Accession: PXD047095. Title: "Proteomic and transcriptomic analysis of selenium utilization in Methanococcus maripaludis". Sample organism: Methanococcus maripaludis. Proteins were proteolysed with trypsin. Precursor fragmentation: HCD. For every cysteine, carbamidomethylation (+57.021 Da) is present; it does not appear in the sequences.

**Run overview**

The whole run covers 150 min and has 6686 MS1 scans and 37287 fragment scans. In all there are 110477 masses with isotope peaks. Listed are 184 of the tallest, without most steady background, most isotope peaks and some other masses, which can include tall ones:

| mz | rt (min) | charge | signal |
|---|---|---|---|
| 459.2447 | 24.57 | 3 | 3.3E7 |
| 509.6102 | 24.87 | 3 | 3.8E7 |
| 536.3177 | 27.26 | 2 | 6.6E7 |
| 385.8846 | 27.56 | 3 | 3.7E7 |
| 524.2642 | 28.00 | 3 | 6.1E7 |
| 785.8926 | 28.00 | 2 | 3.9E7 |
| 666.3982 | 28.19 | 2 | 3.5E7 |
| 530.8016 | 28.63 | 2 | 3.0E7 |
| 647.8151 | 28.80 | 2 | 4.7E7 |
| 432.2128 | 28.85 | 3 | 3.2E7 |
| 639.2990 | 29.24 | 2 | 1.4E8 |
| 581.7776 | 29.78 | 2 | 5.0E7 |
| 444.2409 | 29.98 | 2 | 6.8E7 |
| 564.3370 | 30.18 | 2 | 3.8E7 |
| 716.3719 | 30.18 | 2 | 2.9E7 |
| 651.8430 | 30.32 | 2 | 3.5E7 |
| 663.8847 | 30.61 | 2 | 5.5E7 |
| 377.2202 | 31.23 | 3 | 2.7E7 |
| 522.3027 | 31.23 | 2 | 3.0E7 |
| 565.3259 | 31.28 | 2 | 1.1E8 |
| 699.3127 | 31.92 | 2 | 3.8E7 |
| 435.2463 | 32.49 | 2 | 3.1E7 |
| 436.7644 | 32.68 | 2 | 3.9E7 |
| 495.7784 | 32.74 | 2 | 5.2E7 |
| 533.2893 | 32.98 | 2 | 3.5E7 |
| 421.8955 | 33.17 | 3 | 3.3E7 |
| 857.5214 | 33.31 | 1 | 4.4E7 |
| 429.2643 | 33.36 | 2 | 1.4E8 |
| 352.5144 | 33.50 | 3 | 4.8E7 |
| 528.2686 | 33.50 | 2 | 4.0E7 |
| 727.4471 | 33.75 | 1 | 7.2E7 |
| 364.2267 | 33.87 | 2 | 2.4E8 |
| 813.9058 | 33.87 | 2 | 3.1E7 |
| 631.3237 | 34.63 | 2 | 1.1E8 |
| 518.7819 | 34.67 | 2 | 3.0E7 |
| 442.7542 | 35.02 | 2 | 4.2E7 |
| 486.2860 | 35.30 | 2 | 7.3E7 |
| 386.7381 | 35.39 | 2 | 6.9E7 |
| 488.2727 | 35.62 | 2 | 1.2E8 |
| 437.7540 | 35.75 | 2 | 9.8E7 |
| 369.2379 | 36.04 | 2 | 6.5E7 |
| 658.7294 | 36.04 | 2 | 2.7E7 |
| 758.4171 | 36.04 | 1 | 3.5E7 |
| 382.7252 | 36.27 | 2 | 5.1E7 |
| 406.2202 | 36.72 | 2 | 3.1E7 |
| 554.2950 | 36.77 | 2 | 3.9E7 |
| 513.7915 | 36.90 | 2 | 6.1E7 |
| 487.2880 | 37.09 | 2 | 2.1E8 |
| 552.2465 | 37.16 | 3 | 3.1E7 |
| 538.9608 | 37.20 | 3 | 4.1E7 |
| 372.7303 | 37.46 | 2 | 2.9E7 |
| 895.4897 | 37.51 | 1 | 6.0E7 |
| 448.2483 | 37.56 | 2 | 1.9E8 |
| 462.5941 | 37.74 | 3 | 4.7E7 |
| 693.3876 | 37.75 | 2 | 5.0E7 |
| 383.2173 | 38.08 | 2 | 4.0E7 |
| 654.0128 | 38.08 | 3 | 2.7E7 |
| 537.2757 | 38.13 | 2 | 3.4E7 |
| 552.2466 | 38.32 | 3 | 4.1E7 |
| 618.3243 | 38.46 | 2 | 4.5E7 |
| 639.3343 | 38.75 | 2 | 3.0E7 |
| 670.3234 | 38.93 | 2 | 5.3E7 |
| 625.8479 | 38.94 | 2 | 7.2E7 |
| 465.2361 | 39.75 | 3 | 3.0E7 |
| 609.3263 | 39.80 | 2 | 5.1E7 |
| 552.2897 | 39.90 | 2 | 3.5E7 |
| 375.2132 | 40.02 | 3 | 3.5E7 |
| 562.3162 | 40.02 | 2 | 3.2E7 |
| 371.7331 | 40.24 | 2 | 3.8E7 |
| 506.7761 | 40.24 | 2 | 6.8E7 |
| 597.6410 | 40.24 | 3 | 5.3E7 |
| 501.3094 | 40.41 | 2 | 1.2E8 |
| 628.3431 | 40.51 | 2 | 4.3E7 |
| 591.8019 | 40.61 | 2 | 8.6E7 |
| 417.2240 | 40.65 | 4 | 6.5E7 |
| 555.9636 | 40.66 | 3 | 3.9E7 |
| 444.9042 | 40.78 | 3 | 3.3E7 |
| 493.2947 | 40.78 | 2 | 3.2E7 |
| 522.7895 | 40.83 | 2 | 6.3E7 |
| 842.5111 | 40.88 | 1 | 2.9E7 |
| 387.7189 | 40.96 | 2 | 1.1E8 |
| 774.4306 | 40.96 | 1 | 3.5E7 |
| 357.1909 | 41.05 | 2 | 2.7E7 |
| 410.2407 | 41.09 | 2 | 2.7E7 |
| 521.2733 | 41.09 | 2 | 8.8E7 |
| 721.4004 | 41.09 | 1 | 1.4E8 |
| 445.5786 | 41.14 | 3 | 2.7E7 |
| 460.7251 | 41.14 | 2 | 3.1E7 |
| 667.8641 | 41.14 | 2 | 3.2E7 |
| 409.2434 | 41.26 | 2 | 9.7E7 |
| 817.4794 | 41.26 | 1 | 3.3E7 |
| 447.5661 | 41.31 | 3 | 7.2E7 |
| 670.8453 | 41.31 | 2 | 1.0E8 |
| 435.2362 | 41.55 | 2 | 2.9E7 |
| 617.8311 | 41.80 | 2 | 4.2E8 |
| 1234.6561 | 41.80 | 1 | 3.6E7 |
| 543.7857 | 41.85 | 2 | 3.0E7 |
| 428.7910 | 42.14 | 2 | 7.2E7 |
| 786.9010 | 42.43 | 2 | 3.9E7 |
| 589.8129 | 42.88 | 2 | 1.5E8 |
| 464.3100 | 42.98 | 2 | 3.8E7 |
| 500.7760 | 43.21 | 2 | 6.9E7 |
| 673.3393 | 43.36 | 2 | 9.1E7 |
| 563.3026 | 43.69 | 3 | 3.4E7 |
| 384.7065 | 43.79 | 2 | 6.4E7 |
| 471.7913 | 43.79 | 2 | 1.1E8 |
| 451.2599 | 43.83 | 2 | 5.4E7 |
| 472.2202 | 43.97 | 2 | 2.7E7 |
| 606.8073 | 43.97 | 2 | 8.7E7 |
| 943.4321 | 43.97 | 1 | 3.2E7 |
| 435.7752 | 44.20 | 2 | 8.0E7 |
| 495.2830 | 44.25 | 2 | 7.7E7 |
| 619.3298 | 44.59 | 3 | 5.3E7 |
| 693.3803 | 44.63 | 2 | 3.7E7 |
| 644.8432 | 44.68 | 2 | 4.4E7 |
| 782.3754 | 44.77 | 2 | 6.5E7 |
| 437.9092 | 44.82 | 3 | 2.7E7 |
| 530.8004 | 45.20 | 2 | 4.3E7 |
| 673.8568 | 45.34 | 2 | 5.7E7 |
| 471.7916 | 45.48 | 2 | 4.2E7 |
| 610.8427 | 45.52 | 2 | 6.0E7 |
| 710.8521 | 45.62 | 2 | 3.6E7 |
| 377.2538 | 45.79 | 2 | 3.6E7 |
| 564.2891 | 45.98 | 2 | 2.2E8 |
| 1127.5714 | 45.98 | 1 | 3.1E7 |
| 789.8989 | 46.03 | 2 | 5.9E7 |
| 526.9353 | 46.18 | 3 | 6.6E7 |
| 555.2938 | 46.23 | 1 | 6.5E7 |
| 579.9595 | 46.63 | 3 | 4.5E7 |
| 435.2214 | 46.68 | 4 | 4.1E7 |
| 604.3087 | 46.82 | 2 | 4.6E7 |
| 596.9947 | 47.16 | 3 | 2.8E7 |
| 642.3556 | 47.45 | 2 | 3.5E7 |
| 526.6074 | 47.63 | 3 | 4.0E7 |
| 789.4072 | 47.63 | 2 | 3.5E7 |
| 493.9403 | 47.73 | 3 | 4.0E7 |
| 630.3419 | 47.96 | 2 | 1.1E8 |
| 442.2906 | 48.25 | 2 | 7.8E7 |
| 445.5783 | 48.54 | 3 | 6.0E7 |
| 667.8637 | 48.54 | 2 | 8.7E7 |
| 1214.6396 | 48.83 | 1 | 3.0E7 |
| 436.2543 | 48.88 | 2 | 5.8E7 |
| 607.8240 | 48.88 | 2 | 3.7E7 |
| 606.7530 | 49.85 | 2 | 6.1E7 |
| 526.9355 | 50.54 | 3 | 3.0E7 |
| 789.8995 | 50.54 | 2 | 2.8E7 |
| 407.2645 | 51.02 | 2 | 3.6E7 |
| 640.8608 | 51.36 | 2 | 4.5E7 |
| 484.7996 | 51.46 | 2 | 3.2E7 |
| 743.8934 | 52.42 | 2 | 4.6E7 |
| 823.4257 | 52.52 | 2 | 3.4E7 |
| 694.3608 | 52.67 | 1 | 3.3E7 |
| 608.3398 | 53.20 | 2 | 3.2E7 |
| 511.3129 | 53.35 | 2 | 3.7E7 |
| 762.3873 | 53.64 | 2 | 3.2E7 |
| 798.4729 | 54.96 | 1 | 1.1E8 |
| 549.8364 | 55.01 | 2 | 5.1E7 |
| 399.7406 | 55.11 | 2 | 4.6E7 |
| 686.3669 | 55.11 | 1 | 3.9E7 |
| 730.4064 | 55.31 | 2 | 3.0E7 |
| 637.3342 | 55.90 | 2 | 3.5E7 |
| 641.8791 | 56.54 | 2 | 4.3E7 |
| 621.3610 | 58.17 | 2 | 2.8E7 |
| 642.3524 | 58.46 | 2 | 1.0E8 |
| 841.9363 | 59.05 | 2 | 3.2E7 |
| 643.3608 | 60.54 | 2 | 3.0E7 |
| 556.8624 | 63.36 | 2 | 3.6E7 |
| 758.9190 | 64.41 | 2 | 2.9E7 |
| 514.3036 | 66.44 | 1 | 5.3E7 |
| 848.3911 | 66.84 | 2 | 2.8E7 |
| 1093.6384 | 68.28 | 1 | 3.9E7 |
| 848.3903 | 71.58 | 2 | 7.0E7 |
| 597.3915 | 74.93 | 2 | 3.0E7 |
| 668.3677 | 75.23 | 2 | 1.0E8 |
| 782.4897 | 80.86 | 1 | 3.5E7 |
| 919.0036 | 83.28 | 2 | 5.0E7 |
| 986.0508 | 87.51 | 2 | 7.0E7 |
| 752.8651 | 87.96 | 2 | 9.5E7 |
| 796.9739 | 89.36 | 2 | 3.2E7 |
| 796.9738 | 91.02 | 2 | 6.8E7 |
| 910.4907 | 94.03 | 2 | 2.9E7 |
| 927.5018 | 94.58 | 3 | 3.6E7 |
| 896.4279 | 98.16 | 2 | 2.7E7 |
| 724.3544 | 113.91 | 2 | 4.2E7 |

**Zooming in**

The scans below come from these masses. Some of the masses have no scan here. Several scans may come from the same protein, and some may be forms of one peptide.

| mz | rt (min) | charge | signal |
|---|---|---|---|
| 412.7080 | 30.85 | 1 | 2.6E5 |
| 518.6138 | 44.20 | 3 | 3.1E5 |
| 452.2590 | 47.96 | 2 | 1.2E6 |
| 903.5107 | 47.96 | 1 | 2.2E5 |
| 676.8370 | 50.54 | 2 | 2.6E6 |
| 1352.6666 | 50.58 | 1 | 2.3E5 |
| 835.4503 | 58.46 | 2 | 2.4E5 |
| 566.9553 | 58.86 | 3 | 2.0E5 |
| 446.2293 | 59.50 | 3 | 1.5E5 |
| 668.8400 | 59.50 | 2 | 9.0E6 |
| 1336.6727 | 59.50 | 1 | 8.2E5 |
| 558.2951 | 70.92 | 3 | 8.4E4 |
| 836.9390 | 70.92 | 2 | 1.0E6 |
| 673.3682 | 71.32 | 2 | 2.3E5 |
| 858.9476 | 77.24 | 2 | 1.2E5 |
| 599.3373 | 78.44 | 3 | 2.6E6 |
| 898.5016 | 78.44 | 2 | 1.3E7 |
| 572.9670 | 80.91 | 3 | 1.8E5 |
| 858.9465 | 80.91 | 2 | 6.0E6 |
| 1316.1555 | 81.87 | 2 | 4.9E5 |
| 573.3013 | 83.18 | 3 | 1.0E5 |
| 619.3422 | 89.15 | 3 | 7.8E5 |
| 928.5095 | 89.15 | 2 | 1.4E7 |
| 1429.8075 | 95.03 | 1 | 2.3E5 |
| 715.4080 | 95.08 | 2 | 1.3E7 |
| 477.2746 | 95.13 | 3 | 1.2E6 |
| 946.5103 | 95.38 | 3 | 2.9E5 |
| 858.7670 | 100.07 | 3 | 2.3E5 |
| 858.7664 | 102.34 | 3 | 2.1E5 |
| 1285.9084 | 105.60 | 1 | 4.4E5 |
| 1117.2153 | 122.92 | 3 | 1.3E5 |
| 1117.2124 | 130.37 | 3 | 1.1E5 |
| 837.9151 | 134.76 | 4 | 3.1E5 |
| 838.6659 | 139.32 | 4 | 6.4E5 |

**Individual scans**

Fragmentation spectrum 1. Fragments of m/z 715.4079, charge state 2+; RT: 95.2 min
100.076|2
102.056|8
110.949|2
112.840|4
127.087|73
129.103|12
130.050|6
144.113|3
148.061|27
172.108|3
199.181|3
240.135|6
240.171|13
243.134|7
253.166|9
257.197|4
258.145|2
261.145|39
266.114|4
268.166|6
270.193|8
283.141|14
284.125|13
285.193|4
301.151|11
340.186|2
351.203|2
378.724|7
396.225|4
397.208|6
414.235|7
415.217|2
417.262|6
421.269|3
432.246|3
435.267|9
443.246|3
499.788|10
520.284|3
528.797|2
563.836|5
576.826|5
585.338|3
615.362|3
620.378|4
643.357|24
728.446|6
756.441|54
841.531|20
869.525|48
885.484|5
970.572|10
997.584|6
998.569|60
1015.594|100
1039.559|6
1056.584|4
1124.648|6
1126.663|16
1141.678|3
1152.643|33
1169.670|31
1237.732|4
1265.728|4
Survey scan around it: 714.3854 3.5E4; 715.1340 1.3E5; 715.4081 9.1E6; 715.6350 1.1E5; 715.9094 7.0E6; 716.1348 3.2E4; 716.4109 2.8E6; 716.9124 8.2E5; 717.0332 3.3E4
Assignment: IRFPELIEK[Carbamyl]IE (highly likely, 90%)
Labelled peaks:
- 102.056: immonium E
- 130.050: y1-H2O
- 148.061: y1
- 243.134: y2-H2O
- 253.166: b2-NH3
- 257.197: internal-K[Carbamyl]I-CO
- 261.145: y2
- 270.193: b2
- 283.141: internal-EK[Carbamyl]-H2O
- 285.193: internal-K[Carbamyl]I
- 301.151: internal-EK[Carbamyl]
- 340.186: internal-PEL
- 378.724: b6++
- 414.235: y3-H2O
- 415.217: y3-NH3
- 417.262: b3
- 432.246: y3
- 435.267: b7++
- 499.788: b8++
- 576.826: b9-NH3++
- 585.338: b9++
- 615.362: a5
- 643.357: b5
- 728.446: a6
- 756.441: b6
- 841.531: a7
- 869.525: b7
- 970.572: a8
- 998.569: b8
- 1141.678: a9
- 1152.643: b9-NH3
- 1169.670: b9
- 1265.728: b10-NH3

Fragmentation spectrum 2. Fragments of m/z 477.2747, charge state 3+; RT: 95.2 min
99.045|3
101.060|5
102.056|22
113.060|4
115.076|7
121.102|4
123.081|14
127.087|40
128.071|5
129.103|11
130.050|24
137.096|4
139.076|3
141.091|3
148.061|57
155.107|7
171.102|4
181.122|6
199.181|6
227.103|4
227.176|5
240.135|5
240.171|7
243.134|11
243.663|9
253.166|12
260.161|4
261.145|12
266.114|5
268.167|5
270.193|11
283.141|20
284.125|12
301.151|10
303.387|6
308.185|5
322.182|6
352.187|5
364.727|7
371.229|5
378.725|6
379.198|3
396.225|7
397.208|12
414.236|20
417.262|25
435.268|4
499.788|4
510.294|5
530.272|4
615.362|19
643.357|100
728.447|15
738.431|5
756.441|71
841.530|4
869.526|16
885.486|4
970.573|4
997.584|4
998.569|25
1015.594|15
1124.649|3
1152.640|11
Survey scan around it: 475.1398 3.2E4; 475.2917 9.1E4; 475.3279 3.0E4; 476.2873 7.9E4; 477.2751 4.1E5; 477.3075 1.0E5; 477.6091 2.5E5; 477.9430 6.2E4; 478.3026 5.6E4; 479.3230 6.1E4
Same neutral mass as scan 1, at another charge and at about the same time. Shared peaks include that scan's b6, b6++, b7, b7++, b8, b8++, y1 and y2.
Assignment: IRFPELIEK[Carbamyl]IE (highly likely, 90%)
Labelled peaks:
- 102.056: immonium E
- 127.087: b2-NH3++
- 130.050: y1-H2O
- 148.061: y1
- 199.181: internal-LI-CO
- 227.103: internal-PE
- 227.176: internal-LI
- 243.134: y2-H2O
- 253.166: b2-NH3
- 261.145: y2
- 270.193: b2
- 283.141: internal-EK[Carbamyl]-H2O
- 301.151: internal-EK[Carbamyl]
- 322.182: b5++
- 378.725: b6++
- 414.236: y3-H2O
- 417.262: b3
- 435.268: b7++
- 499.788: b8++
- 530.272: internal-RFPE
- 615.362: a5
- 643.357: b5
- 728.447: a6
- 738.431: b6-H2O
- 756.441: b6
- 841.530: a7
- 869.526: b7
- 970.573: a8
- 998.569: b8
- 1152.640: b9-NH3

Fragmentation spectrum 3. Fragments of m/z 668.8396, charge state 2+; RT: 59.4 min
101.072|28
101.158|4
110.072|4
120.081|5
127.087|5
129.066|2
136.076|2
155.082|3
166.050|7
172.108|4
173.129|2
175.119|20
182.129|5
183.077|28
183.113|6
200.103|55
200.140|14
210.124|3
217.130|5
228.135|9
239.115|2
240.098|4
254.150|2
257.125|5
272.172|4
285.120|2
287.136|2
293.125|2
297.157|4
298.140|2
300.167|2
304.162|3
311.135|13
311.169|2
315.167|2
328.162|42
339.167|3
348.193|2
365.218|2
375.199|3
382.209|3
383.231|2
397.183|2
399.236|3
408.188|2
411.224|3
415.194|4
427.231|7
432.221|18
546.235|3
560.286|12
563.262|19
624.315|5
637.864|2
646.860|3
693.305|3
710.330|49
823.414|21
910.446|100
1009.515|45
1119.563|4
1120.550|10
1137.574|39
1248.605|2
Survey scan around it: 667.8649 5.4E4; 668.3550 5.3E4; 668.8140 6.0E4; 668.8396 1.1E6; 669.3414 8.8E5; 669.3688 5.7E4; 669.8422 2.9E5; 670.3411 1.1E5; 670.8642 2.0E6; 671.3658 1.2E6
Assignment: AQQVSIFMGAER (almost certain, 99%)
Labelled peaks:
- 101.072: immonium Q
- 120.081: immonium F
- 129.066: internal-GA
- 172.108: a2
- 175.119: y1
- 183.077: b2-NH3
- 200.103: b2
- 200.140: internal-QV-CO
- 228.135: internal-QV
- 257.125: internal-QQ
- 287.136: y2-NH3
- 297.157: internal-QVS-H2O
- 300.167: a3
- 304.162: y2
- 311.135: b3-NH3
- 315.167: internal-QVS
- 328.162: b3
- 348.193: internal-SIF
- 375.199: y3
- 399.236: a4
- 415.194: y4-NH3
- 427.231: b4
- 432.221: y4
- 546.235: y5-NH3
- 560.286: y10-H2O++
- 563.262: y5
- 624.315: y11-H2O++
- 693.305: y6-NH3
- 710.330: y6
- 823.414: y7
- 910.446: y8
- 1009.515: y9
- 1119.563: y10-H2O
- 1120.550: y10-NH3
- 1137.574: y10
- 1248.605: y11-NH3

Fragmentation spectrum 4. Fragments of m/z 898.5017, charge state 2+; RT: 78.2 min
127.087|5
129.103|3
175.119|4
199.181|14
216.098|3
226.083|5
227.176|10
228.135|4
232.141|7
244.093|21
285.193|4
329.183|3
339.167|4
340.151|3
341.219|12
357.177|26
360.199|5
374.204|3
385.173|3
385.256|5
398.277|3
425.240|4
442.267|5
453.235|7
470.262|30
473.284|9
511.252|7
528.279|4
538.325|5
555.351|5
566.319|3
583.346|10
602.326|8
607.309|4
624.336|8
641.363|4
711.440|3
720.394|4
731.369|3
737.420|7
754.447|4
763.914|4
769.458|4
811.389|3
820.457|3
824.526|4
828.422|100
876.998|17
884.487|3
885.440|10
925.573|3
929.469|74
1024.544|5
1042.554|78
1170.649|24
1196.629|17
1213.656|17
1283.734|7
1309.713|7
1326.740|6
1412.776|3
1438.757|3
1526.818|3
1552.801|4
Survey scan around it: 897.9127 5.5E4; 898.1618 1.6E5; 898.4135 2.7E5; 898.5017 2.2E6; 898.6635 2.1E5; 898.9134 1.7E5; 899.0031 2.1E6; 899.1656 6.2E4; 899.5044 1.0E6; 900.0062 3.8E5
Assignment: LINELK[Carbamyl]LTPEELQGR (highly likely, 90%)
Labelled peaks:
- 175.119: y1
- 199.181: a2
- 216.098: internal-NE-CO
- 226.083: internal-NE-H2O
- 227.176: b2
- 228.135: internal-IN
- 232.141: y2
- 244.093: internal-NE
- 285.193: internal-LK[Carbamyl]
- 339.167: internal-INE-H2O
- 341.219: b3
- 357.177: internal-INE
- 360.199: y3
- 398.277: internal-LK[Carbamyl]L
- 442.267: a4
- 453.235: b4-NH3
- 470.262: b4
- 473.284: y4
- 528.279: internal-NELK[Carbamyl]
- 555.351: a5
- 566.319: b5-NH3
- 583.346: b5
- 602.326: y5
- 731.369: y6
- 737.420: b6-NH3
- 754.447: b6
- 811.389: y7-NH3
- 828.422: y7
- 929.469: y8
- 1024.544: y9-H2O
- 1042.554: y9
- 1196.629: y10-NH3
- 1213.656: y10
- 1309.713: y11-NH3
- 1326.740: y11
- 1438.757: y12-NH3
- 1552.801: y13-NH3

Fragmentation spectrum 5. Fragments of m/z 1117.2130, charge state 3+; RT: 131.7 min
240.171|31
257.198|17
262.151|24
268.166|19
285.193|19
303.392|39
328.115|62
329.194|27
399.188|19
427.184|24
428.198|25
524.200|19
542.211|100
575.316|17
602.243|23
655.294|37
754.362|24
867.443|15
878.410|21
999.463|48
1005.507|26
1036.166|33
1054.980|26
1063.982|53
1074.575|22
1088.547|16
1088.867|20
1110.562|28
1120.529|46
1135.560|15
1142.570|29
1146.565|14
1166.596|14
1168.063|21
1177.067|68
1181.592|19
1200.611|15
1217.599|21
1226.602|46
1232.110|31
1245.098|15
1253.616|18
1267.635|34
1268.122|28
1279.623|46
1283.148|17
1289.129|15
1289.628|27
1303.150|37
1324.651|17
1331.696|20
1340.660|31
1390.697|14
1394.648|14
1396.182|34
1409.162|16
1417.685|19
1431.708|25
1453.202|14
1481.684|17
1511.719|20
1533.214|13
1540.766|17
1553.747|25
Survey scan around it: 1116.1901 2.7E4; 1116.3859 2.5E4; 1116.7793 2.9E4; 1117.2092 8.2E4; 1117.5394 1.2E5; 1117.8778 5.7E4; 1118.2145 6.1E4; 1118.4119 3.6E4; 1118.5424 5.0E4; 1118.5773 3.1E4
Assignment: EIPDDVDIVLLEGSVCLSDHHAMEVALESR as its M+1 isotope (almost certain, 99%)
Labelled peaks:
- 262.151: y2
- 328.115: internal-PDD
- 427.184: internal-PDDV
- 542.211: internal-PDDVD
- 575.316: y5
- 655.294: internal-PDDVDI
- 999.463: y18++
- 1005.507: y9
- 1036.166: y28+++
- 1054.980: y19-H2O++
- 1063.982: y19++
- 1120.529: y20++
- 1142.570: y10
- 1168.063: y21-H2O++
- 1177.067: y21++
- 1217.599: y22-H2O++
- 1226.602: y22++
- 1279.623: y11
- 1283.148: y23++
- 1340.660: y24++
- 1394.648: y12
- 1481.684: y13
- 1553.747: y28++

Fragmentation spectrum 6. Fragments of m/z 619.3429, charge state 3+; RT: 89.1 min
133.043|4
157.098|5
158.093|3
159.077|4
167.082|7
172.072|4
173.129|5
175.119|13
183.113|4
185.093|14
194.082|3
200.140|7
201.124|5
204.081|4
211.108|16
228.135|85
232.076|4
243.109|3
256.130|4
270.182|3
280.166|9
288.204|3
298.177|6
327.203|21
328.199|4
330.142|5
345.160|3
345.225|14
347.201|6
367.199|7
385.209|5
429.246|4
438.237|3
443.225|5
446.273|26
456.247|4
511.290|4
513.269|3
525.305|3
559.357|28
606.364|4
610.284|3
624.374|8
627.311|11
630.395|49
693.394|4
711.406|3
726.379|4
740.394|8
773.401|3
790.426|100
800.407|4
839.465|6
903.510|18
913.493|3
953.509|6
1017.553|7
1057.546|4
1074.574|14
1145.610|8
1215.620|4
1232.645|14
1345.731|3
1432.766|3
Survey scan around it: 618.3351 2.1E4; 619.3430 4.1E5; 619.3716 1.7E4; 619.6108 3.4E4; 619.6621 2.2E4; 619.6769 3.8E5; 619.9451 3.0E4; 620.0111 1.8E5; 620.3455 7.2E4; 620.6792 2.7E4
Assignment: VQVPSISAGNICALTGLR (almost certain, 99%)
Labelled peaks:
- 133.043: immonium C(cam)
- 157.098: internal-PS-CO
- 158.093: y1-NH3
- 159.077: internal-SA
- 167.082: internal-PS-H2O
- 172.072: internal-GN
- 173.129: internal-SI-CO
- 175.119: y1
- 183.113: internal-SI-H2O
- 185.093: internal-PS
- 200.140: a2
- 201.124: internal-SI
- 204.081: internal-CA-CO
- 211.108: b2-NH3
- 228.135: b2
- 232.076: internal-CA
- 243.109: internal-AGN
- 280.166: internal-PSI-H2O
- 288.204: y2
- 298.177: internal-PSI
- 327.203: b3
- 328.199: y3-NH3
- 330.142: internal-SAGN
- 345.160: internal-ICA
- 345.225: y3
- 385.209: internal-PSIS
- 429.246: y4-NH3
- 446.273: y4
- 456.247: internal-PSISA
- 511.290: b5
- 513.269: internal-PSISAG
- 559.357: y5
- 606.364: b6-H2O
- 624.374: b6
- 630.395: y6
- 693.394: b7-H2O
- 711.406: b7
- 773.401: y7-NH3
- 790.426: y7
- 839.465: b9
- 903.510: y8
- 953.509: b10
- 1017.553: y9
- 1057.546: y10-NH3
- 1074.574: y10
- 1145.610: y11
- 1215.620: y12-NH3
- 1232.645: y12
- 1345.731: y13
- 1432.766: y14

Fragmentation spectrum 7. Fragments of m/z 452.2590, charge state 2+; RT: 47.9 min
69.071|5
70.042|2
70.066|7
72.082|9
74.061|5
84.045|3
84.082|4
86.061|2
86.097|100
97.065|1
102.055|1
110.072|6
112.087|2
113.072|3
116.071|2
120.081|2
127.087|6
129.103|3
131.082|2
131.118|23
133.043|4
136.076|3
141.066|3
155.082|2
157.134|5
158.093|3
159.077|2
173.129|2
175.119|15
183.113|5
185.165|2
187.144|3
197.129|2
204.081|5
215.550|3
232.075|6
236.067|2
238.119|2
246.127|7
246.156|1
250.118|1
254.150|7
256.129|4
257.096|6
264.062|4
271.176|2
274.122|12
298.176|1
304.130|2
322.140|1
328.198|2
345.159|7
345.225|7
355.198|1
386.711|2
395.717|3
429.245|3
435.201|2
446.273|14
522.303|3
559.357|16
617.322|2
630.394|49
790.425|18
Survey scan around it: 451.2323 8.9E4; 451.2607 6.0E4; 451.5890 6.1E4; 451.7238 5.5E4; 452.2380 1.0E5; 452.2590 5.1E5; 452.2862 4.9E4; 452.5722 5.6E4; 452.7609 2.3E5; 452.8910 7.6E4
Relative to scan 6, the neutral mass is about 952.50 Da lighter. Recurring here: that scan's y1, y3, y4, y5, y6 and y7.
Assignment: ICALTGLR (almost certain, 99%)
Labelled peaks:
- 74.061: immonium T
- 86.097: immonium L/I
- 112.087: immonium R-NH3
- 131.082: internal-TG-CO
- 133.043: immonium C(cam)
- 141.066: internal-TG-H2O
- 158.093: y1-NH3
- 159.077: internal-TG
- 175.119: y1
- 204.081: internal-CA-CO
- 232.075: internal-CA
- 246.127: a2
- 271.176: y2-NH3
- 274.122: b2
- 328.198: y3-NH3
- 345.159: b3
- 345.225: y3
- 386.711: y7-H2O++
- 395.717: y7++
- 429.245: y4-NH3
- 446.273: y4
- 559.357: y5
- 630.394: y6
- 790.425: y7

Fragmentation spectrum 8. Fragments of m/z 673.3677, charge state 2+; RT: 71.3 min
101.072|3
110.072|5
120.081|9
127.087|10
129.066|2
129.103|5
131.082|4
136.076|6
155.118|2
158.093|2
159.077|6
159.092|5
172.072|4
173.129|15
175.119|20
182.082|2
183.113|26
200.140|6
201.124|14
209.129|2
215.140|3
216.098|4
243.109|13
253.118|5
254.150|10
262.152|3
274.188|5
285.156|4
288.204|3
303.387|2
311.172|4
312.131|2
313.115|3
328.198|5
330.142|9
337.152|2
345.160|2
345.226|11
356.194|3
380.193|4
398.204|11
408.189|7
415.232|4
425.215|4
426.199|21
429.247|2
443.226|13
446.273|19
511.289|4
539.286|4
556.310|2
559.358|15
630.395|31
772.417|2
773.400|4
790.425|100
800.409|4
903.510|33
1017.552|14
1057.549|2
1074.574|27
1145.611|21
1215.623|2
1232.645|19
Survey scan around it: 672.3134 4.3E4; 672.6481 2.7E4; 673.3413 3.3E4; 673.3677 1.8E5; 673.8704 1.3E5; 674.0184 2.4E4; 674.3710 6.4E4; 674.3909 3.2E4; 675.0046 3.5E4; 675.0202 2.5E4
Compared with scan 7, this peptide measures about 442.22 Da heavier. Recurring here: scan 7's y1, y3, y4, y5, y6 and y7.
Assignment: ISAGNICALTGLR (almost certain, 99%)
Labelled peaks:
- 101.072: internal-AG-CO
- 129.066: internal-AG
- 131.082: internal-SA-CO
- 158.093: y1-NH3
- 159.077: internal-SA
- 172.072: internal-GN
- 173.129: a2
- 175.119: y1
- 183.113: b2-H2O
- 201.124: b2
- 215.140: internal-LT
- 216.098: internal-SAG
- 243.109: internal-AGN
- 254.150: b3-H2O
- 285.156: internal-GNI
- 288.204: y2
- 311.172: b4-H2O
- 328.198: y3-NH3
- 330.142: internal-SAGN
- 345.160: internal-ICA
- 345.226: y3
- 356.194: internal-AGNI
- 415.232: a5
- 425.215: b5-H2O
- 426.199: b5-NH3
- 429.247: y4-NH3
- 443.226: b5
- 446.273: y4
- 539.286: b6-NH3
- 556.310: b6
- 559.358: y5
- 630.395: y6
- 772.417: y7-H2O
- 773.400: y7-NH3
- 790.425: y7
- 903.510: y8
- 1017.552: y9
- 1057.549: y10-NH3
- 1074.574: y10
- 1145.611: y11
- 1215.623: y12-NH3
- 1232.645: y12

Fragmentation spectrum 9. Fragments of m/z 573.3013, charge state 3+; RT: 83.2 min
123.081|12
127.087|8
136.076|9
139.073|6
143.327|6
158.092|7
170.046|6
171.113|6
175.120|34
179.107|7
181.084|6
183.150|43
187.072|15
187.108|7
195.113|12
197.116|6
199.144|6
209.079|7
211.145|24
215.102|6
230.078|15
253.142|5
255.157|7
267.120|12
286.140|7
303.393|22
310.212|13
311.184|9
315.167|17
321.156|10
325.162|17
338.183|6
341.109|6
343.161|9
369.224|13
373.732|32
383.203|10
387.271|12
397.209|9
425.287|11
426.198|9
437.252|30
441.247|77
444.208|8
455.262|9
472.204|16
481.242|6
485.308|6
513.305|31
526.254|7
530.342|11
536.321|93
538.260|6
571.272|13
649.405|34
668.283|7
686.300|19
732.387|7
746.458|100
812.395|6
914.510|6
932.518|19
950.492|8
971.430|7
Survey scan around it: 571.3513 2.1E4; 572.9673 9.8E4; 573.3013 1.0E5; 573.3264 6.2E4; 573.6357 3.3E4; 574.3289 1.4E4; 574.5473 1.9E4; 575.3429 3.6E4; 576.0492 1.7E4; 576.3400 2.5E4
Assignment: DGGIEVDVGEPIVVYR as its M+1 isotope (almost certain, 99%)
Labelled peaks:
- 136.076: immonium Y
- 158.092: y1-NH3
- 171.113: internal-GI
- 175.120: y1
- 183.150: internal-PI-CO
- 187.072: internal-GE
- 187.108: internal-VD-CO
- 199.144: internal-VV
- 211.145: internal-PI
- 215.102: internal-VD
- 230.078: b3
- 286.140: internal-VGE
- 310.212: internal-PIV
- 315.167: a4
- 321.156: y2-NH3
- 338.183: y2
- 343.161: b4
- 373.732: y6++
- 397.209: internal-GEPI
- 437.252: y3
- 444.208: a5
- 472.204: b5
- 536.321: y4
- 571.272: b6
- 649.405: y5
- 668.283: b7-H2O
- 686.300: b7
- 746.458: y6
- 914.510: y8-H2O
- 932.518: y8
- 971.430: b10

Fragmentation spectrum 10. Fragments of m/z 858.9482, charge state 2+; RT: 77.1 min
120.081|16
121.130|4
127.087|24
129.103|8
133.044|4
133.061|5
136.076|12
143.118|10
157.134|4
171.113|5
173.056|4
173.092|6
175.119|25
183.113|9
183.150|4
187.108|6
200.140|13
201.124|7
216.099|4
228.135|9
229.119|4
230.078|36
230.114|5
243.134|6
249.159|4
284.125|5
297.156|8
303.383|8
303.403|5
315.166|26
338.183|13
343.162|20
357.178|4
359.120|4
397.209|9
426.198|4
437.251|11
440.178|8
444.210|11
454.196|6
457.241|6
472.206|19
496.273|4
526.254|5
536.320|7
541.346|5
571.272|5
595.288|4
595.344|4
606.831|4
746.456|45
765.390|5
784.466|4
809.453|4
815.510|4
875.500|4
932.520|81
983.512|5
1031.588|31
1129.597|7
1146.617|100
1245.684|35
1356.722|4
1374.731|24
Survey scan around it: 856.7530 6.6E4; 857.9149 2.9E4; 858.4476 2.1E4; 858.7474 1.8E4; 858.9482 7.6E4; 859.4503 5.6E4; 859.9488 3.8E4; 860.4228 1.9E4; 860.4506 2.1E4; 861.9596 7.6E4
Assignment: DGGIEVDVGEPIVVYR (almost certain, 99%)
Labelled peaks:
- 136.076: immonium Y
- 143.118: internal-GI-CO
- 171.113: internal-GI
- 173.056: b2
- 175.119: y1
- 201.124: internal-EV-CO
- 228.135: internal-GGI
- 229.119: internal-EV
- 230.078: b3
- 243.134: internal-IE
- 284.125: internal-GEP
- 315.166: a4
- 338.183: y2
- 343.162: b4
- 357.178: internal-GGIE
- 397.209: internal-GEPI
- 437.251: y3
- 444.210: a5
- 454.196: b5-H2O
- 472.206: b5
- 536.320: y4
- 571.272: b6
- 746.456: y6
- 875.500: y7
- 932.520: y8
- 1031.588: y9
- 1129.597: y10-NH3
- 1146.617: y10
- 1245.684: y11
- 1356.722: y12-H2O
- 1374.731: y12

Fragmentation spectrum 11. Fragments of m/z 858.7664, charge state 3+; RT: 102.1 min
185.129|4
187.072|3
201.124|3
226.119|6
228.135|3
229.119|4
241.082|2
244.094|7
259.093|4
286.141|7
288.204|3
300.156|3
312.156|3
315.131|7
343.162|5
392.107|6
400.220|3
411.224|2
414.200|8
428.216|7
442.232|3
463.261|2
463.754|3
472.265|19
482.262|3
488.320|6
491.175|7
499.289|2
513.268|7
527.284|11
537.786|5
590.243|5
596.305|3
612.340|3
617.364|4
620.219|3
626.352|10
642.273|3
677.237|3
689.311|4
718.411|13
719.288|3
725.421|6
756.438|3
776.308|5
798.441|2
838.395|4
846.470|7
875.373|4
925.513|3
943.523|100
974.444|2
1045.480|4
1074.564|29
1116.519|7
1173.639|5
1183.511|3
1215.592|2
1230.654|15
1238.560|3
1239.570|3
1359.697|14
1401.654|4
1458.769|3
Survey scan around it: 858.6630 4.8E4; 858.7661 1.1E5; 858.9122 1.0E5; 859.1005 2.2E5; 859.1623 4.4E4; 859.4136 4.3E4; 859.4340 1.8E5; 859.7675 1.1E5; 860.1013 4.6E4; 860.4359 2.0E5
Assignment: AIDGAVVVCCAVEGVMPQTETVLR (almost certain, 99%)
Labelled peaks:
- 185.129: b2
- 187.072: internal-EG
- 201.124: internal-TV
- 226.119: internal-PQ
- 228.135: internal-GAV
- 229.119: internal-ID
- 244.094: internal-DGA
- 286.141: internal-IDG
- 288.204: y2
- 300.156: b3
- 343.162: internal-DGAV
- 392.107: internal-CCA
- 400.220: a5
- 428.216: b5
- 463.261: y8-H2O++
- 463.754: y8-NH3++
- 472.265: y8++
- 488.320: y4
- 491.175: internal-VCCA
- 499.289: a6
- 527.284: b6
- 537.786: y9++
- 617.364: y5
- 626.352: b7
- 718.411: y6
- 725.421: b8
- 846.470: y7
- 925.513: y8-H2O
- 943.523: y8
- 1045.480: b10
- 1074.564: y9
- 1116.519: b11
- 1173.639: y10
- 1215.592: b12
- 1230.654: y11
- 1359.697: y12
- 1401.654: b14
- 1458.769: y13

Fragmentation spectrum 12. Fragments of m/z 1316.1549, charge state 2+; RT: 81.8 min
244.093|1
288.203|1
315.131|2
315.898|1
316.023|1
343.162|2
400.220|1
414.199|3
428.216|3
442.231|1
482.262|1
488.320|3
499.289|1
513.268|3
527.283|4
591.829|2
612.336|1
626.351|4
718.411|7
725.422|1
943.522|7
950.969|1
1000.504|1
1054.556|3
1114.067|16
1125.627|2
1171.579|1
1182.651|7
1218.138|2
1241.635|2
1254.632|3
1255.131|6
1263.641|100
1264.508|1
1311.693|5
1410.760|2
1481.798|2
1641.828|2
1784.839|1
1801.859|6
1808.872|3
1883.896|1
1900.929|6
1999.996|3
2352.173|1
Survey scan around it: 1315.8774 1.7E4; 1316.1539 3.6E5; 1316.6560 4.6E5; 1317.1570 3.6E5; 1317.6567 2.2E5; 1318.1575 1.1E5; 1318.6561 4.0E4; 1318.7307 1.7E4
Assignment: not identified

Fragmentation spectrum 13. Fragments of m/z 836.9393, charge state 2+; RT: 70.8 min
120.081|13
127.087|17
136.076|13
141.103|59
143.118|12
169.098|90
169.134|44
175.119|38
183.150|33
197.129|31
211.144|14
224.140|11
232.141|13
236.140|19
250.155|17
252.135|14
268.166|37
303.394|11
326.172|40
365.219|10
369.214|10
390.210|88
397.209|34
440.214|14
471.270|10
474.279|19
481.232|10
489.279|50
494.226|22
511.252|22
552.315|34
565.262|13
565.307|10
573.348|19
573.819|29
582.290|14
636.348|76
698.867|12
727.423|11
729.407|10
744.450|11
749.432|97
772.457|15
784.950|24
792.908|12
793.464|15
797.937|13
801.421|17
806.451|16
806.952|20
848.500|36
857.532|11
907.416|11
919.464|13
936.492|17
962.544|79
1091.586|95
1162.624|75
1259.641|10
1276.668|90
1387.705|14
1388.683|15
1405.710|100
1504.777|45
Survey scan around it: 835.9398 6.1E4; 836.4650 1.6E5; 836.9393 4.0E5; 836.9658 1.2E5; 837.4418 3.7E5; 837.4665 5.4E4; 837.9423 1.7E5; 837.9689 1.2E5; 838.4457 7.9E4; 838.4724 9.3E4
Assignment: APVENAENVLFVGTGR (almost certain, 99%)
Labelled peaks:
- 120.081: immonium F
- 141.103: a2
- 169.098: b2
- 169.134: internal-PV-CO
- 175.119: y1
- 197.129: internal-PV
- 232.141: y2
- 250.155: b3-H2O
- 268.166: b3
- 326.172: internal-PVE
- 369.214: a4
- 390.210: y4
- 397.209: b4
- 440.214: internal-PVEN
- 471.270: y5-H2O
- 489.279: y5
- 494.226: b5-NH3
- 511.252: b5
- 565.262: b6-NH3
- 582.290: b6
- 636.348: y6
- 749.432: y7
- 792.908: y15-NH3++
- 801.421: y15++
- 848.500: y8
- 907.416: b9-NH3
- 962.544: y9
- 1091.586: y10
- 1162.624: y11
- 1259.641: y12-NH3
- 1276.668: y12
- 1387.705: y13-H2O
- 1388.683: y13-NH3
- 1405.710: y13
- 1504.777: y14

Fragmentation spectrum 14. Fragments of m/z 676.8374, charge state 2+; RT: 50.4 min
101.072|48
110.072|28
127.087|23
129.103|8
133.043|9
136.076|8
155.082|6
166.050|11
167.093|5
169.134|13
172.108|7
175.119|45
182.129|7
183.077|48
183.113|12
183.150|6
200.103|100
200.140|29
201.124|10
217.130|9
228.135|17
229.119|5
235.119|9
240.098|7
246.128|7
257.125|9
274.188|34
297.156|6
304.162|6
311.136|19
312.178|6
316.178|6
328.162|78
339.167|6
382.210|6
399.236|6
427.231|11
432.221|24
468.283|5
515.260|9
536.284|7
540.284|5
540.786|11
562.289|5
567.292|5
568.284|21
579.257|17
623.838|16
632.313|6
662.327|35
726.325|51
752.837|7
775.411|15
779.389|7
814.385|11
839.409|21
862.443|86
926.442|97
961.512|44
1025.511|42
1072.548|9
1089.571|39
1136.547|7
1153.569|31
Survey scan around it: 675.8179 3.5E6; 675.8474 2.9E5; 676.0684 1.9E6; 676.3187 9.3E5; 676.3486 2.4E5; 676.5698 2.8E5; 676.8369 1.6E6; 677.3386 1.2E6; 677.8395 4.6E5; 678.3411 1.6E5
Relative to scan 3, the neutral mass is about 16.00 Da heavier. The peaks in common include scan 3's b2, b3, b4, y1, y2 and y4. Shifted by that mass: that scan's y5 to 579.257, y6 to 726.325, y7 to 839.409, y8 to 926.442, y9 to 1025.511.
Assignment: AQQVSIFM[Oxidation]GAER (almost certain, 99%)
Labelled peaks:
- 101.072: immonium Q
- 172.108: a2
- 175.119: y1
- 183.077: b2-NH3
- 183.113: internal-SI-H2O
- 200.103: b2
- 200.140: internal-QV-CO
- 201.124: internal-SI
- 228.135: internal-QV
- 257.125: internal-QQ
- 304.162: y2
- 311.136: b3-NH3
- 328.162: b3
- 399.236: a4
- 427.231: b4
- 432.221: y4
- 515.260: y5-CH4SO
- 568.284: y10-H2O++
- 579.257: y5
- 632.313: y11-H2O++
- 662.327: y6-CH4SO
- 726.325: y6
- 775.411: y7-CH4SO
- 839.409: y7
- 862.443: y8-CH4SO
- 926.442: y8
- 961.512: y9-CH4SO
- 1025.511: y9
- 1089.571: y10-CH4SO
- 1136.547: y10-NH3
- 1153.569: y10

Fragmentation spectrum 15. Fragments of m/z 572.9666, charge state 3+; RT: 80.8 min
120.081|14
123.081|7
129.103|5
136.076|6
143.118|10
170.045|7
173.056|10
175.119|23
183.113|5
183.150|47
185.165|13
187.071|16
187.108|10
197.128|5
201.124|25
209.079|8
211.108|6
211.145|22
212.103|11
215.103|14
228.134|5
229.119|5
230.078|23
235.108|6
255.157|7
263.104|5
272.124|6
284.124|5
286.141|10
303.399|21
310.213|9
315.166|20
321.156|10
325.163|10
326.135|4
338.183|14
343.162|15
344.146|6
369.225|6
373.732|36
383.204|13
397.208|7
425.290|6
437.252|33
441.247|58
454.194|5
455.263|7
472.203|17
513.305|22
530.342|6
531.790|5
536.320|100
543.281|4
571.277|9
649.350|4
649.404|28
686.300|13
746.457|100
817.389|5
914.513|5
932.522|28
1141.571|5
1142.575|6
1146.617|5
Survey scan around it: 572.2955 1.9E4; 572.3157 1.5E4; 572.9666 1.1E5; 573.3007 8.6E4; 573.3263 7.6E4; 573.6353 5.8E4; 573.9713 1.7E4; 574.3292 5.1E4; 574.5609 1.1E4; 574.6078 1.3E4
The same neutral mass as scan 10, in a different charge state, but 4 min later. Shared peaks include that scan's b6, y1, y2, y3, y4, y6, y8 and y10.
Assignment: DGGIEVDVGEPIVVYR (almost certain, 99%)
Labelled peaks:
- 136.076: immonium Y
- 173.056: b2
- 175.119: y1
- 183.150: internal-PI-CO
- 187.071: internal-GE
- 187.108: internal-VD-CO
- 201.124: internal-EV-CO
- 211.108: internal-EV-H2O
- 211.145: internal-PI
- 215.103: internal-VD
- 228.134: internal-GGI
- 229.119: internal-EV
- 230.078: b3
- 272.124: internal-DVG
- 284.124: internal-GEP
- 286.141: internal-VGE
- 310.213: internal-PIV
- 315.166: a4
- 321.156: y2-NH3
- 326.135: internal-EVD-H2O
- 338.183: y2
- 343.162: b4
- 344.146: internal-EVD
- 373.732: y6++
- 397.208: internal-GEPI
- 437.252: y3
- 454.194: b5-H2O
- 472.203: b5
- 536.320: y4
- 543.281: a6
- 571.277: b6
- 649.404: y5
- 686.300: b7
- 746.457: y6
- 914.513: y8-H2O
- 932.522: y8
- 1146.617: y10

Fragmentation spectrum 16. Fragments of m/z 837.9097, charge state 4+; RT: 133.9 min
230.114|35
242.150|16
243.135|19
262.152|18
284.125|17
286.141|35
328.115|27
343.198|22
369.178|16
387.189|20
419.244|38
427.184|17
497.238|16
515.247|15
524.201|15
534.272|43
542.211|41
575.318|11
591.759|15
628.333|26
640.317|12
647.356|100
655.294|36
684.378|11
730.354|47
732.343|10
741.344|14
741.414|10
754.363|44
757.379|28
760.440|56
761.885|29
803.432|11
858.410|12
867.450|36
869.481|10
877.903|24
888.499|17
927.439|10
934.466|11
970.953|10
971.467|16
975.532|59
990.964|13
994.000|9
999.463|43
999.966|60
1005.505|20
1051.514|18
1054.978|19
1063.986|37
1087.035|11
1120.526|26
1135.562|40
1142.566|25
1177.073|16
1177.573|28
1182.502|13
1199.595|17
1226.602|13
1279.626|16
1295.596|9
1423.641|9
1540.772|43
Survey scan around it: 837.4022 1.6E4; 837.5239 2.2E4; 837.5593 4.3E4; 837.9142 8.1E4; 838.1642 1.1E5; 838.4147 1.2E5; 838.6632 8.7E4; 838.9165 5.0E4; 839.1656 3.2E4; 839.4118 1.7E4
Assignment: EVPDDVDIILLEGSVCLSDHHAMEVALESR (more likely than not, 70%); else EIPDDVDIVLLEGSVCLSDHHAMEVALESR (less likely, 15%)
More than one peptide fits the precursor and some of the fragments.
Labelled peaks (best match):
- 262.152: y2
- 328.115: internal-PDD
- 387.189: internal-LEGS
- 427.184: internal-VPDD
- 542.211: internal-PDDVD
- 575.318: y5
- 640.317: y11++
- 655.294: b6
- 732.343: y13-H2O++
- 741.344: y13++
- 803.432: y7
- 877.903: y15++
- 927.439: y16++
- 934.466: y8
- 970.953: y17++
- 999.463: y18++
- 999.966: y18++ M+1
- 1005.505: y9
- 1054.978: y19-H2O++
- 1063.986: y19++
- 1120.526: y20++
- 1142.566: y10
- 1177.073: y21++
- 1177.573: y21++ M+1
- 1279.626: y11

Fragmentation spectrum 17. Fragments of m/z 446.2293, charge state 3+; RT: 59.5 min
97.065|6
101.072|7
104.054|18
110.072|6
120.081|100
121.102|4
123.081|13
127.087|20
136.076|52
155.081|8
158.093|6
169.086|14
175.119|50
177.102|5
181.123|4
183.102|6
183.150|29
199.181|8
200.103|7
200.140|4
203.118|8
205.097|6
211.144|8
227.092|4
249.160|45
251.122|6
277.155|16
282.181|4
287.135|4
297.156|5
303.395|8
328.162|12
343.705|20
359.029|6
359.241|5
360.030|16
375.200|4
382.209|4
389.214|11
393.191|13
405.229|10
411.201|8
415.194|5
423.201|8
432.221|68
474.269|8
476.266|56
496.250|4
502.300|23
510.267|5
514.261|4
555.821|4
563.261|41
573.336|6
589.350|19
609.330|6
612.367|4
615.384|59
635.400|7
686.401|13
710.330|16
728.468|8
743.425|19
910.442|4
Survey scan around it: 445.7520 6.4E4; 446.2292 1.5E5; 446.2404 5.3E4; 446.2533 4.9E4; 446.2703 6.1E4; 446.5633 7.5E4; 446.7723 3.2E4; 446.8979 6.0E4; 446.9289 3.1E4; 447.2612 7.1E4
Same neutral mass as scan 3, at another charge and at about the same time. The peaks in common include that scan's b2, b3, y1, y3, y4, y5, y6 and y8.
Assignment: AQQVSIFMGAER (almost certain, 99%)
Labelled peaks:
- 101.072: immonium Q
- 104.054: immonium M
- 120.081: immonium F
- 158.093: y1-NH3
- 175.119: y1
- 200.103: b2
- 287.135: y2-NH3
- 328.162: b3
- 375.200: y3
- 415.194: y4-NH3
- 432.221: y4
- 496.250: b5-H2O
- 514.261: b5
- 563.261: y5
- 609.330: b6-H2O
- 710.330: y6
- 910.442: y8

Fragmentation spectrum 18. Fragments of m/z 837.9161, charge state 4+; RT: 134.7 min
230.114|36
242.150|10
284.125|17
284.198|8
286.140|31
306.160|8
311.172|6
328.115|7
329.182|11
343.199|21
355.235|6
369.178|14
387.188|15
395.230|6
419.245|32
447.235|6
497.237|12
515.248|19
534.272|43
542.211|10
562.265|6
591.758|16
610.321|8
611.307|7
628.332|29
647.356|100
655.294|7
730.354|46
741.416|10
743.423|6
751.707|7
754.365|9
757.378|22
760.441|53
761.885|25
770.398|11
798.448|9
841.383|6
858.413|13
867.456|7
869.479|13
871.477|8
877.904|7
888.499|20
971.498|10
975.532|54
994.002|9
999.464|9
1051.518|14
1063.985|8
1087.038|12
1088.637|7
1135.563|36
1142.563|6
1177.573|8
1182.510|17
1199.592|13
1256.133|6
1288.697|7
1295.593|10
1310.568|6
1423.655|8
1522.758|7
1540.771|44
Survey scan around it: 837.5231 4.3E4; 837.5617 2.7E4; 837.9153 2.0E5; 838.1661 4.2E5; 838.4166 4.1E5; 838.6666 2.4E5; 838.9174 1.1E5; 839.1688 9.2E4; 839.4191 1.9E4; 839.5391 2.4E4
Assignment: EVPDDVDIILLEGSVCLSDHHAMEVALESR (less likely, 35%)
Labelled peaks:
- 329.182: y6-NH3++
- 655.294: b6
- 877.904: y15++
- 999.464: y18++
- 1063.985: y19++
- 1142.563: y10

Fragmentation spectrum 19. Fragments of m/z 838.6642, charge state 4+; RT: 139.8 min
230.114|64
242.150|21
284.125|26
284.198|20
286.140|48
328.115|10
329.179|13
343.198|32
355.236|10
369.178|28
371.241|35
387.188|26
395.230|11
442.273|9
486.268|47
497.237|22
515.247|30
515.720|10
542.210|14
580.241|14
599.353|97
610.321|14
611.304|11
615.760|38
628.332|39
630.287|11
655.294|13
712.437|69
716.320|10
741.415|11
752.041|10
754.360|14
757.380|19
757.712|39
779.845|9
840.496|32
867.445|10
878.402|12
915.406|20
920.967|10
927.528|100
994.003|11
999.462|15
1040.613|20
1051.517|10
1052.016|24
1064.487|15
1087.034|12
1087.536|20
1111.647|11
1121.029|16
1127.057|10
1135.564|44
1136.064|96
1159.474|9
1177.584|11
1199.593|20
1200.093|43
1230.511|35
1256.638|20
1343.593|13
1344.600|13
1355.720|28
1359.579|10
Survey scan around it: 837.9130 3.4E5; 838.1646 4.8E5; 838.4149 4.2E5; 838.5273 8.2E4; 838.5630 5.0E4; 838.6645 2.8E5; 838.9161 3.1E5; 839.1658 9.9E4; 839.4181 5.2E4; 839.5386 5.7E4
Assignment: EIPDDVDIVLLEGSVCLSDHHAMEVALESR as its M+3 isotope (less likely, 30%)
Labelled peaks:
- 329.179: y6-NH3++
- 486.268: y4-H2O
- 999.462: y18++

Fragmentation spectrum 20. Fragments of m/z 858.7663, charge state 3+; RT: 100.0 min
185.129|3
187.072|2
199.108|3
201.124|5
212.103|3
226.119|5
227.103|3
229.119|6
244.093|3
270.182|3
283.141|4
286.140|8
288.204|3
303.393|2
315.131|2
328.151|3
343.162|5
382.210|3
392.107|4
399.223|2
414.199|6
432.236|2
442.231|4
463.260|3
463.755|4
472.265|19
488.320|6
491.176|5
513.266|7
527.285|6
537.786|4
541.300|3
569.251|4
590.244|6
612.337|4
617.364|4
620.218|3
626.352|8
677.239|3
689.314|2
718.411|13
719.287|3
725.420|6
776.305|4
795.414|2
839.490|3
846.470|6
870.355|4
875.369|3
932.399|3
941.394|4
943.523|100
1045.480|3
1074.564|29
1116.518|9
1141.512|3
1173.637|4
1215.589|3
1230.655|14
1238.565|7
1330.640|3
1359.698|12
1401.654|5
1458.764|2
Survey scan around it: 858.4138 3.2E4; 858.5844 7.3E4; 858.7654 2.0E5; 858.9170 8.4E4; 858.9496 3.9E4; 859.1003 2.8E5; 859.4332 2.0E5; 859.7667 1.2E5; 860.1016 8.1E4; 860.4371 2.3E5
The same precursor as scan 11, but 2 min earlier. Shared peaks include that scan's y8, y8++, y9, y9++, y10, y11, y12 and y13.
Assignment: AIDGAVVVCCAVEGVMPQTETVLR (almost certain, 99%)
Labelled peaks:
- 185.129: b2
- 187.072: internal-EG
- 201.124: internal-TV
- 226.119: internal-PQ
- 229.119: internal-ID
- 244.093: internal-DGA
- 270.182: internal-AVV
- 286.140: internal-IDG
- 288.204: y2
- 343.162: internal-DGAV
- 392.107: internal-CCA
- 463.260: y8-H2O++
- 463.755: y8-NH3++
- 472.265: y8++
- 488.320: y4
- 491.176: internal-VCCA
- 527.285: b6
- 537.786: y9++
- 617.364: y5
- 626.352: b7
- 718.411: y6
- 725.420: b8
- 846.470: y7
- 943.523: y8
- 1045.480: b10
- 1074.564: y9
- 1116.518: b11
- 1173.637: y10
- 1215.589: b12
- 1230.655: y11
- 1359.698: y12
- 1401.654: b14
- 1458.764: y13

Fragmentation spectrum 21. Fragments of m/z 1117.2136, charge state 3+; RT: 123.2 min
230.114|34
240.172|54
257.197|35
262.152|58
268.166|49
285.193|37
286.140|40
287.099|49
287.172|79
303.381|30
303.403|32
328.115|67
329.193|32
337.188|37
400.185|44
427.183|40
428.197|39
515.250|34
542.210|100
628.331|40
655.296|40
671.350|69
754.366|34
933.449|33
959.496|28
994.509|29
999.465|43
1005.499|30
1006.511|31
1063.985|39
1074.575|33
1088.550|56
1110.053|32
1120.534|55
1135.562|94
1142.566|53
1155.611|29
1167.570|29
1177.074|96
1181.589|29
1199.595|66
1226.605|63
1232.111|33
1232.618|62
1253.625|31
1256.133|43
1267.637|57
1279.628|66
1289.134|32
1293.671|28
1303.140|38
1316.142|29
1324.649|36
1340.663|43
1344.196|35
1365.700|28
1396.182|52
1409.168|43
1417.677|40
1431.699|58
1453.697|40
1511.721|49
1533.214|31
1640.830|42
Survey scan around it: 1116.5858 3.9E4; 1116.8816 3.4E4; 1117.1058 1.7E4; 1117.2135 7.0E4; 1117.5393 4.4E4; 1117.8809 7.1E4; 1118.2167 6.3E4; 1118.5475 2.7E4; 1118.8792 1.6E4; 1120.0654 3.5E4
Assignment: EIPDDVDIVLLEGSVCLSDHHAMEVALESR as its M+1 isotope (highly likely, 90%)
Labelled peaks:
- 262.152: y2
- 999.465: y18++
- 1005.499: y9
- 1006.511: y9 M+1
- 1063.985: y19++
- 1120.534: y20++
- 1142.566: y10
- 1177.074: y21++
- 1226.605: y22++
- 1279.628: y11
- 1340.663: y24++

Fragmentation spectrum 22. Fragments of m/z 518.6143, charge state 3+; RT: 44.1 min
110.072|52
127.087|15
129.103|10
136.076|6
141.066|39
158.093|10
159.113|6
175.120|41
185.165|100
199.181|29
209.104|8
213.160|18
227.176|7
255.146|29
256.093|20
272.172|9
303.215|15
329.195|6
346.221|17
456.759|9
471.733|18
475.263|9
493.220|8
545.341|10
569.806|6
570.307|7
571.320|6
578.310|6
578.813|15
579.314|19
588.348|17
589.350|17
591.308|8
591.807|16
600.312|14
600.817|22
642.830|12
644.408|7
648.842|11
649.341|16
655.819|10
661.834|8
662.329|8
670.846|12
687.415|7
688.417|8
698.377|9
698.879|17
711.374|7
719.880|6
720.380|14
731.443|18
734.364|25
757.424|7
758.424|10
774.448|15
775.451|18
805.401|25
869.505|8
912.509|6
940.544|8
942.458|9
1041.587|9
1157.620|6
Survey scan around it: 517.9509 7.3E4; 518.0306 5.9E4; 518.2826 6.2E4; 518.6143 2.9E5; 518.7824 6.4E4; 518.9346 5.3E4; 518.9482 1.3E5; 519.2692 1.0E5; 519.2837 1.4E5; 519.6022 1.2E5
Assignment: IIVDK[Carbamyl]HAGAISACR (less likely, 25%); else [Carbamyl]-IIVDKHAGAISACR (less likely, 10%)
The doubt is over which residue is modified.
Labelled peaks (best match):
- 110.072: immonium H
- 158.093: y1-NH3
- 175.120: y1
- 199.181: a2
- 227.176: b2
- 471.733: y9++
- 493.220: y4
- 655.819: y12-NH3++
- 734.364: y7
- 805.401: y8
- 942.458: y9

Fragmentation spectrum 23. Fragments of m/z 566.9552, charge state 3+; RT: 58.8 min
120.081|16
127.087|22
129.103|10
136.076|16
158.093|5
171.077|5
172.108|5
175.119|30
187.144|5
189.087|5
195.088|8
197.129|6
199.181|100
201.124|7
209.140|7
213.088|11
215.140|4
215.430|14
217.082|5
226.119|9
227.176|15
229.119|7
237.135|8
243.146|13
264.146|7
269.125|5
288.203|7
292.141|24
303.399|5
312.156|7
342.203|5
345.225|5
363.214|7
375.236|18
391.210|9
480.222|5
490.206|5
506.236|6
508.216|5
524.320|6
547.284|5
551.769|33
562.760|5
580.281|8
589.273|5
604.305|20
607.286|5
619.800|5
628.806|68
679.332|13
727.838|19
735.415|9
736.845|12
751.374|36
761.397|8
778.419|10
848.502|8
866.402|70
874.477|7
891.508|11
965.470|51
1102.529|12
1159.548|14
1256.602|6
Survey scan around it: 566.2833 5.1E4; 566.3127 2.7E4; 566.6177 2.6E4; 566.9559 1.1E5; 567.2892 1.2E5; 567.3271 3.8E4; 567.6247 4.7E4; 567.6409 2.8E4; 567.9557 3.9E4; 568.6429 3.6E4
Assignment: LIDTPGHVDFGGDVTR (almost certain, 99%)
Labelled peaks:
- 120.081: immonium F
- 158.093: y1-NH3
- 175.119: y1
- 189.087: internal-DT-CO
- 195.088: internal-GH
- 199.181: a2
- 201.124: internal-VT
- 209.140: internal-HV-CO
- 217.082: internal-DT
- 227.176: b2
- 229.119: internal-ID
- 237.135: internal-HV
- 292.141: internal-PGH
- 342.203: b3
- 375.236: y3
- 391.210: internal-PGHV
- 506.236: internal-PGHVD
- 547.284: y5
- 551.769: y10++
- 580.281: y11++
- 604.305: y6
- 619.800: y12-H2O++
- 628.806: y12++
- 679.332: y13++
- 727.838: y14-H2O++
- 736.845: y14++
- 751.374: y7
- 866.402: y8
- 965.470: y9
- 1102.529: y10
- 1159.548: y11
- 1256.602: y12

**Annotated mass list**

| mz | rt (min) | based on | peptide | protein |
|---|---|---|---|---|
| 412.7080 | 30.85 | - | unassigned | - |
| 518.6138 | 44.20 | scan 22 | IIVDK[Carbamyl]HAGAISACR (only a guess) | fusA, if the peptide is right |
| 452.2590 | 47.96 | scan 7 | ICALTGLR | fusA |
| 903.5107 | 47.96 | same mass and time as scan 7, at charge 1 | ICALTGLR | fusA |
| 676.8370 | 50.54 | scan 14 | AQQVSIFM[Oxidation]GAER | fusA |
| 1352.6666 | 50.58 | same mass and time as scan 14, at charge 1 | AQQVSIFM[Oxidation]GAER | fusA |
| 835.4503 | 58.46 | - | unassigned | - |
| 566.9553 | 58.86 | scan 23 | LIDTPGHVDFGGDVTR | fusA |
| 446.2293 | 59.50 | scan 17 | AQQVSIFMGAER | fusA |
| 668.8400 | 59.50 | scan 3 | AQQVSIFMGAER | fusA |
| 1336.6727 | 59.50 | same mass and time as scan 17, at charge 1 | AQQVSIFMGAER | fusA |
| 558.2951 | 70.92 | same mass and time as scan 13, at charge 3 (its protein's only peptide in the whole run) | APVENAENVLFVGTGR | 2-(3-amino-3-carboxypropyl)histidine synthase (A0A8T4H1G2) (rests on one peptide) |
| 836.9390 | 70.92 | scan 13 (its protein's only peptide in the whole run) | APVENAENVLFVGTGR | 2-(3-amino-3-carboxypropyl)histidine synthase (A0A8T4H1G2) (rests on one peptide) |
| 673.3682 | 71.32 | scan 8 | ISAGNICALTGLR | fusA |
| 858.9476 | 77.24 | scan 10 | DGGIEVDVGEPIVVYR | fusA |
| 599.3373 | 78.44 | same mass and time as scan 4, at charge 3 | LINELK[Carbamyl]LTPEELQGR | fusA |
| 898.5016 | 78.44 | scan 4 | LINELK[Carbamyl]LTPEELQGR | fusA |
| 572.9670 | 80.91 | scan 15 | DGGIEVDVGEPIVVYR | fusA |
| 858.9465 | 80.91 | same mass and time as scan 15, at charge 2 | DGGIEVDVGEPIVVYR | fusA |
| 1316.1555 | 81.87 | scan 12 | unassigned | - |
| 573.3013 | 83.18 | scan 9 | DGGIEVDVGEPIVVYR as its M+1 isotope | fusA |
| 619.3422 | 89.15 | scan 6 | VQVPSISAGNICALTGLR | fusA |
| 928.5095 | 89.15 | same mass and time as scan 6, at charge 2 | VQVPSISAGNICALTGLR | fusA |
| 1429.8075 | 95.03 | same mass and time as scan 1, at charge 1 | IRFPELIEK[Carbamyl]IE | Coenzyme F420 hydrogenase subunit gamma (A0A7J9NP95) |
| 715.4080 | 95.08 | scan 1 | IRFPELIEK[Carbamyl]IE | Coenzyme F420 hydrogenase subunit gamma (A0A7J9NP95) |
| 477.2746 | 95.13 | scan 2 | IRFPELIEK[Carbamyl]IE | Coenzyme F420 hydrogenase subunit gamma (A0A7J9NP95) |
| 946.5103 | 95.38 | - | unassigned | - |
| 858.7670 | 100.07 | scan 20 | AIDGAVVVCCAVEGVMPQTETVLR | fusA |
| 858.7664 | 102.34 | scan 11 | AIDGAVVVCCAVEGVMPQTETVLR | fusA |
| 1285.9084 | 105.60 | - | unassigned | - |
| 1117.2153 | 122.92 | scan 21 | EIPDDVDIVLLEGSVCLSDHHAMEVALESR as its M+1 isotope | Coenzyme F420 hydrogenase subunit gamma (A0A7J9NP95) |
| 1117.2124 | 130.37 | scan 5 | EIPDDVDIVLLEGSVCLSDHHAMEVALESR as its M+1 isotope | Coenzyme F420 hydrogenase subunit gamma (A0A7J9NP95) |
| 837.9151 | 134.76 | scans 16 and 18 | EVPDDVDIILLEGSVCLSDHHAMEVALESR (uncertain) | - |
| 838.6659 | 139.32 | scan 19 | EIPDDVDIVLLEGSVCLSDHHAMEVALESR as its M+3 isotope (only a guess) | Coenzyme F420 hydrogenase subunit gamma (A0A7J9NP95), if the peptide is right |

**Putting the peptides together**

- Scans 1, 2, 5 and 21: 2 peptides of Coenzyme F420 hydrogenase subunit gamma (HNP86_000343, A0A7J9NP95). These scans cover residues 46-75 and 218-228 of its 228 residues. Scan 19 may belong here too.
- Scans 3, 4, 6, 7, 8, 9, 10, 11, 14, 15, 17, 20 and 23: 8 peptides of Elongation factor 2 (fusA, Q6LXI2). These scans cover residues 92-107, 111-134, 153-167, 335-364 and 455-470 of its 727 residues. Scan 22 may belong here too.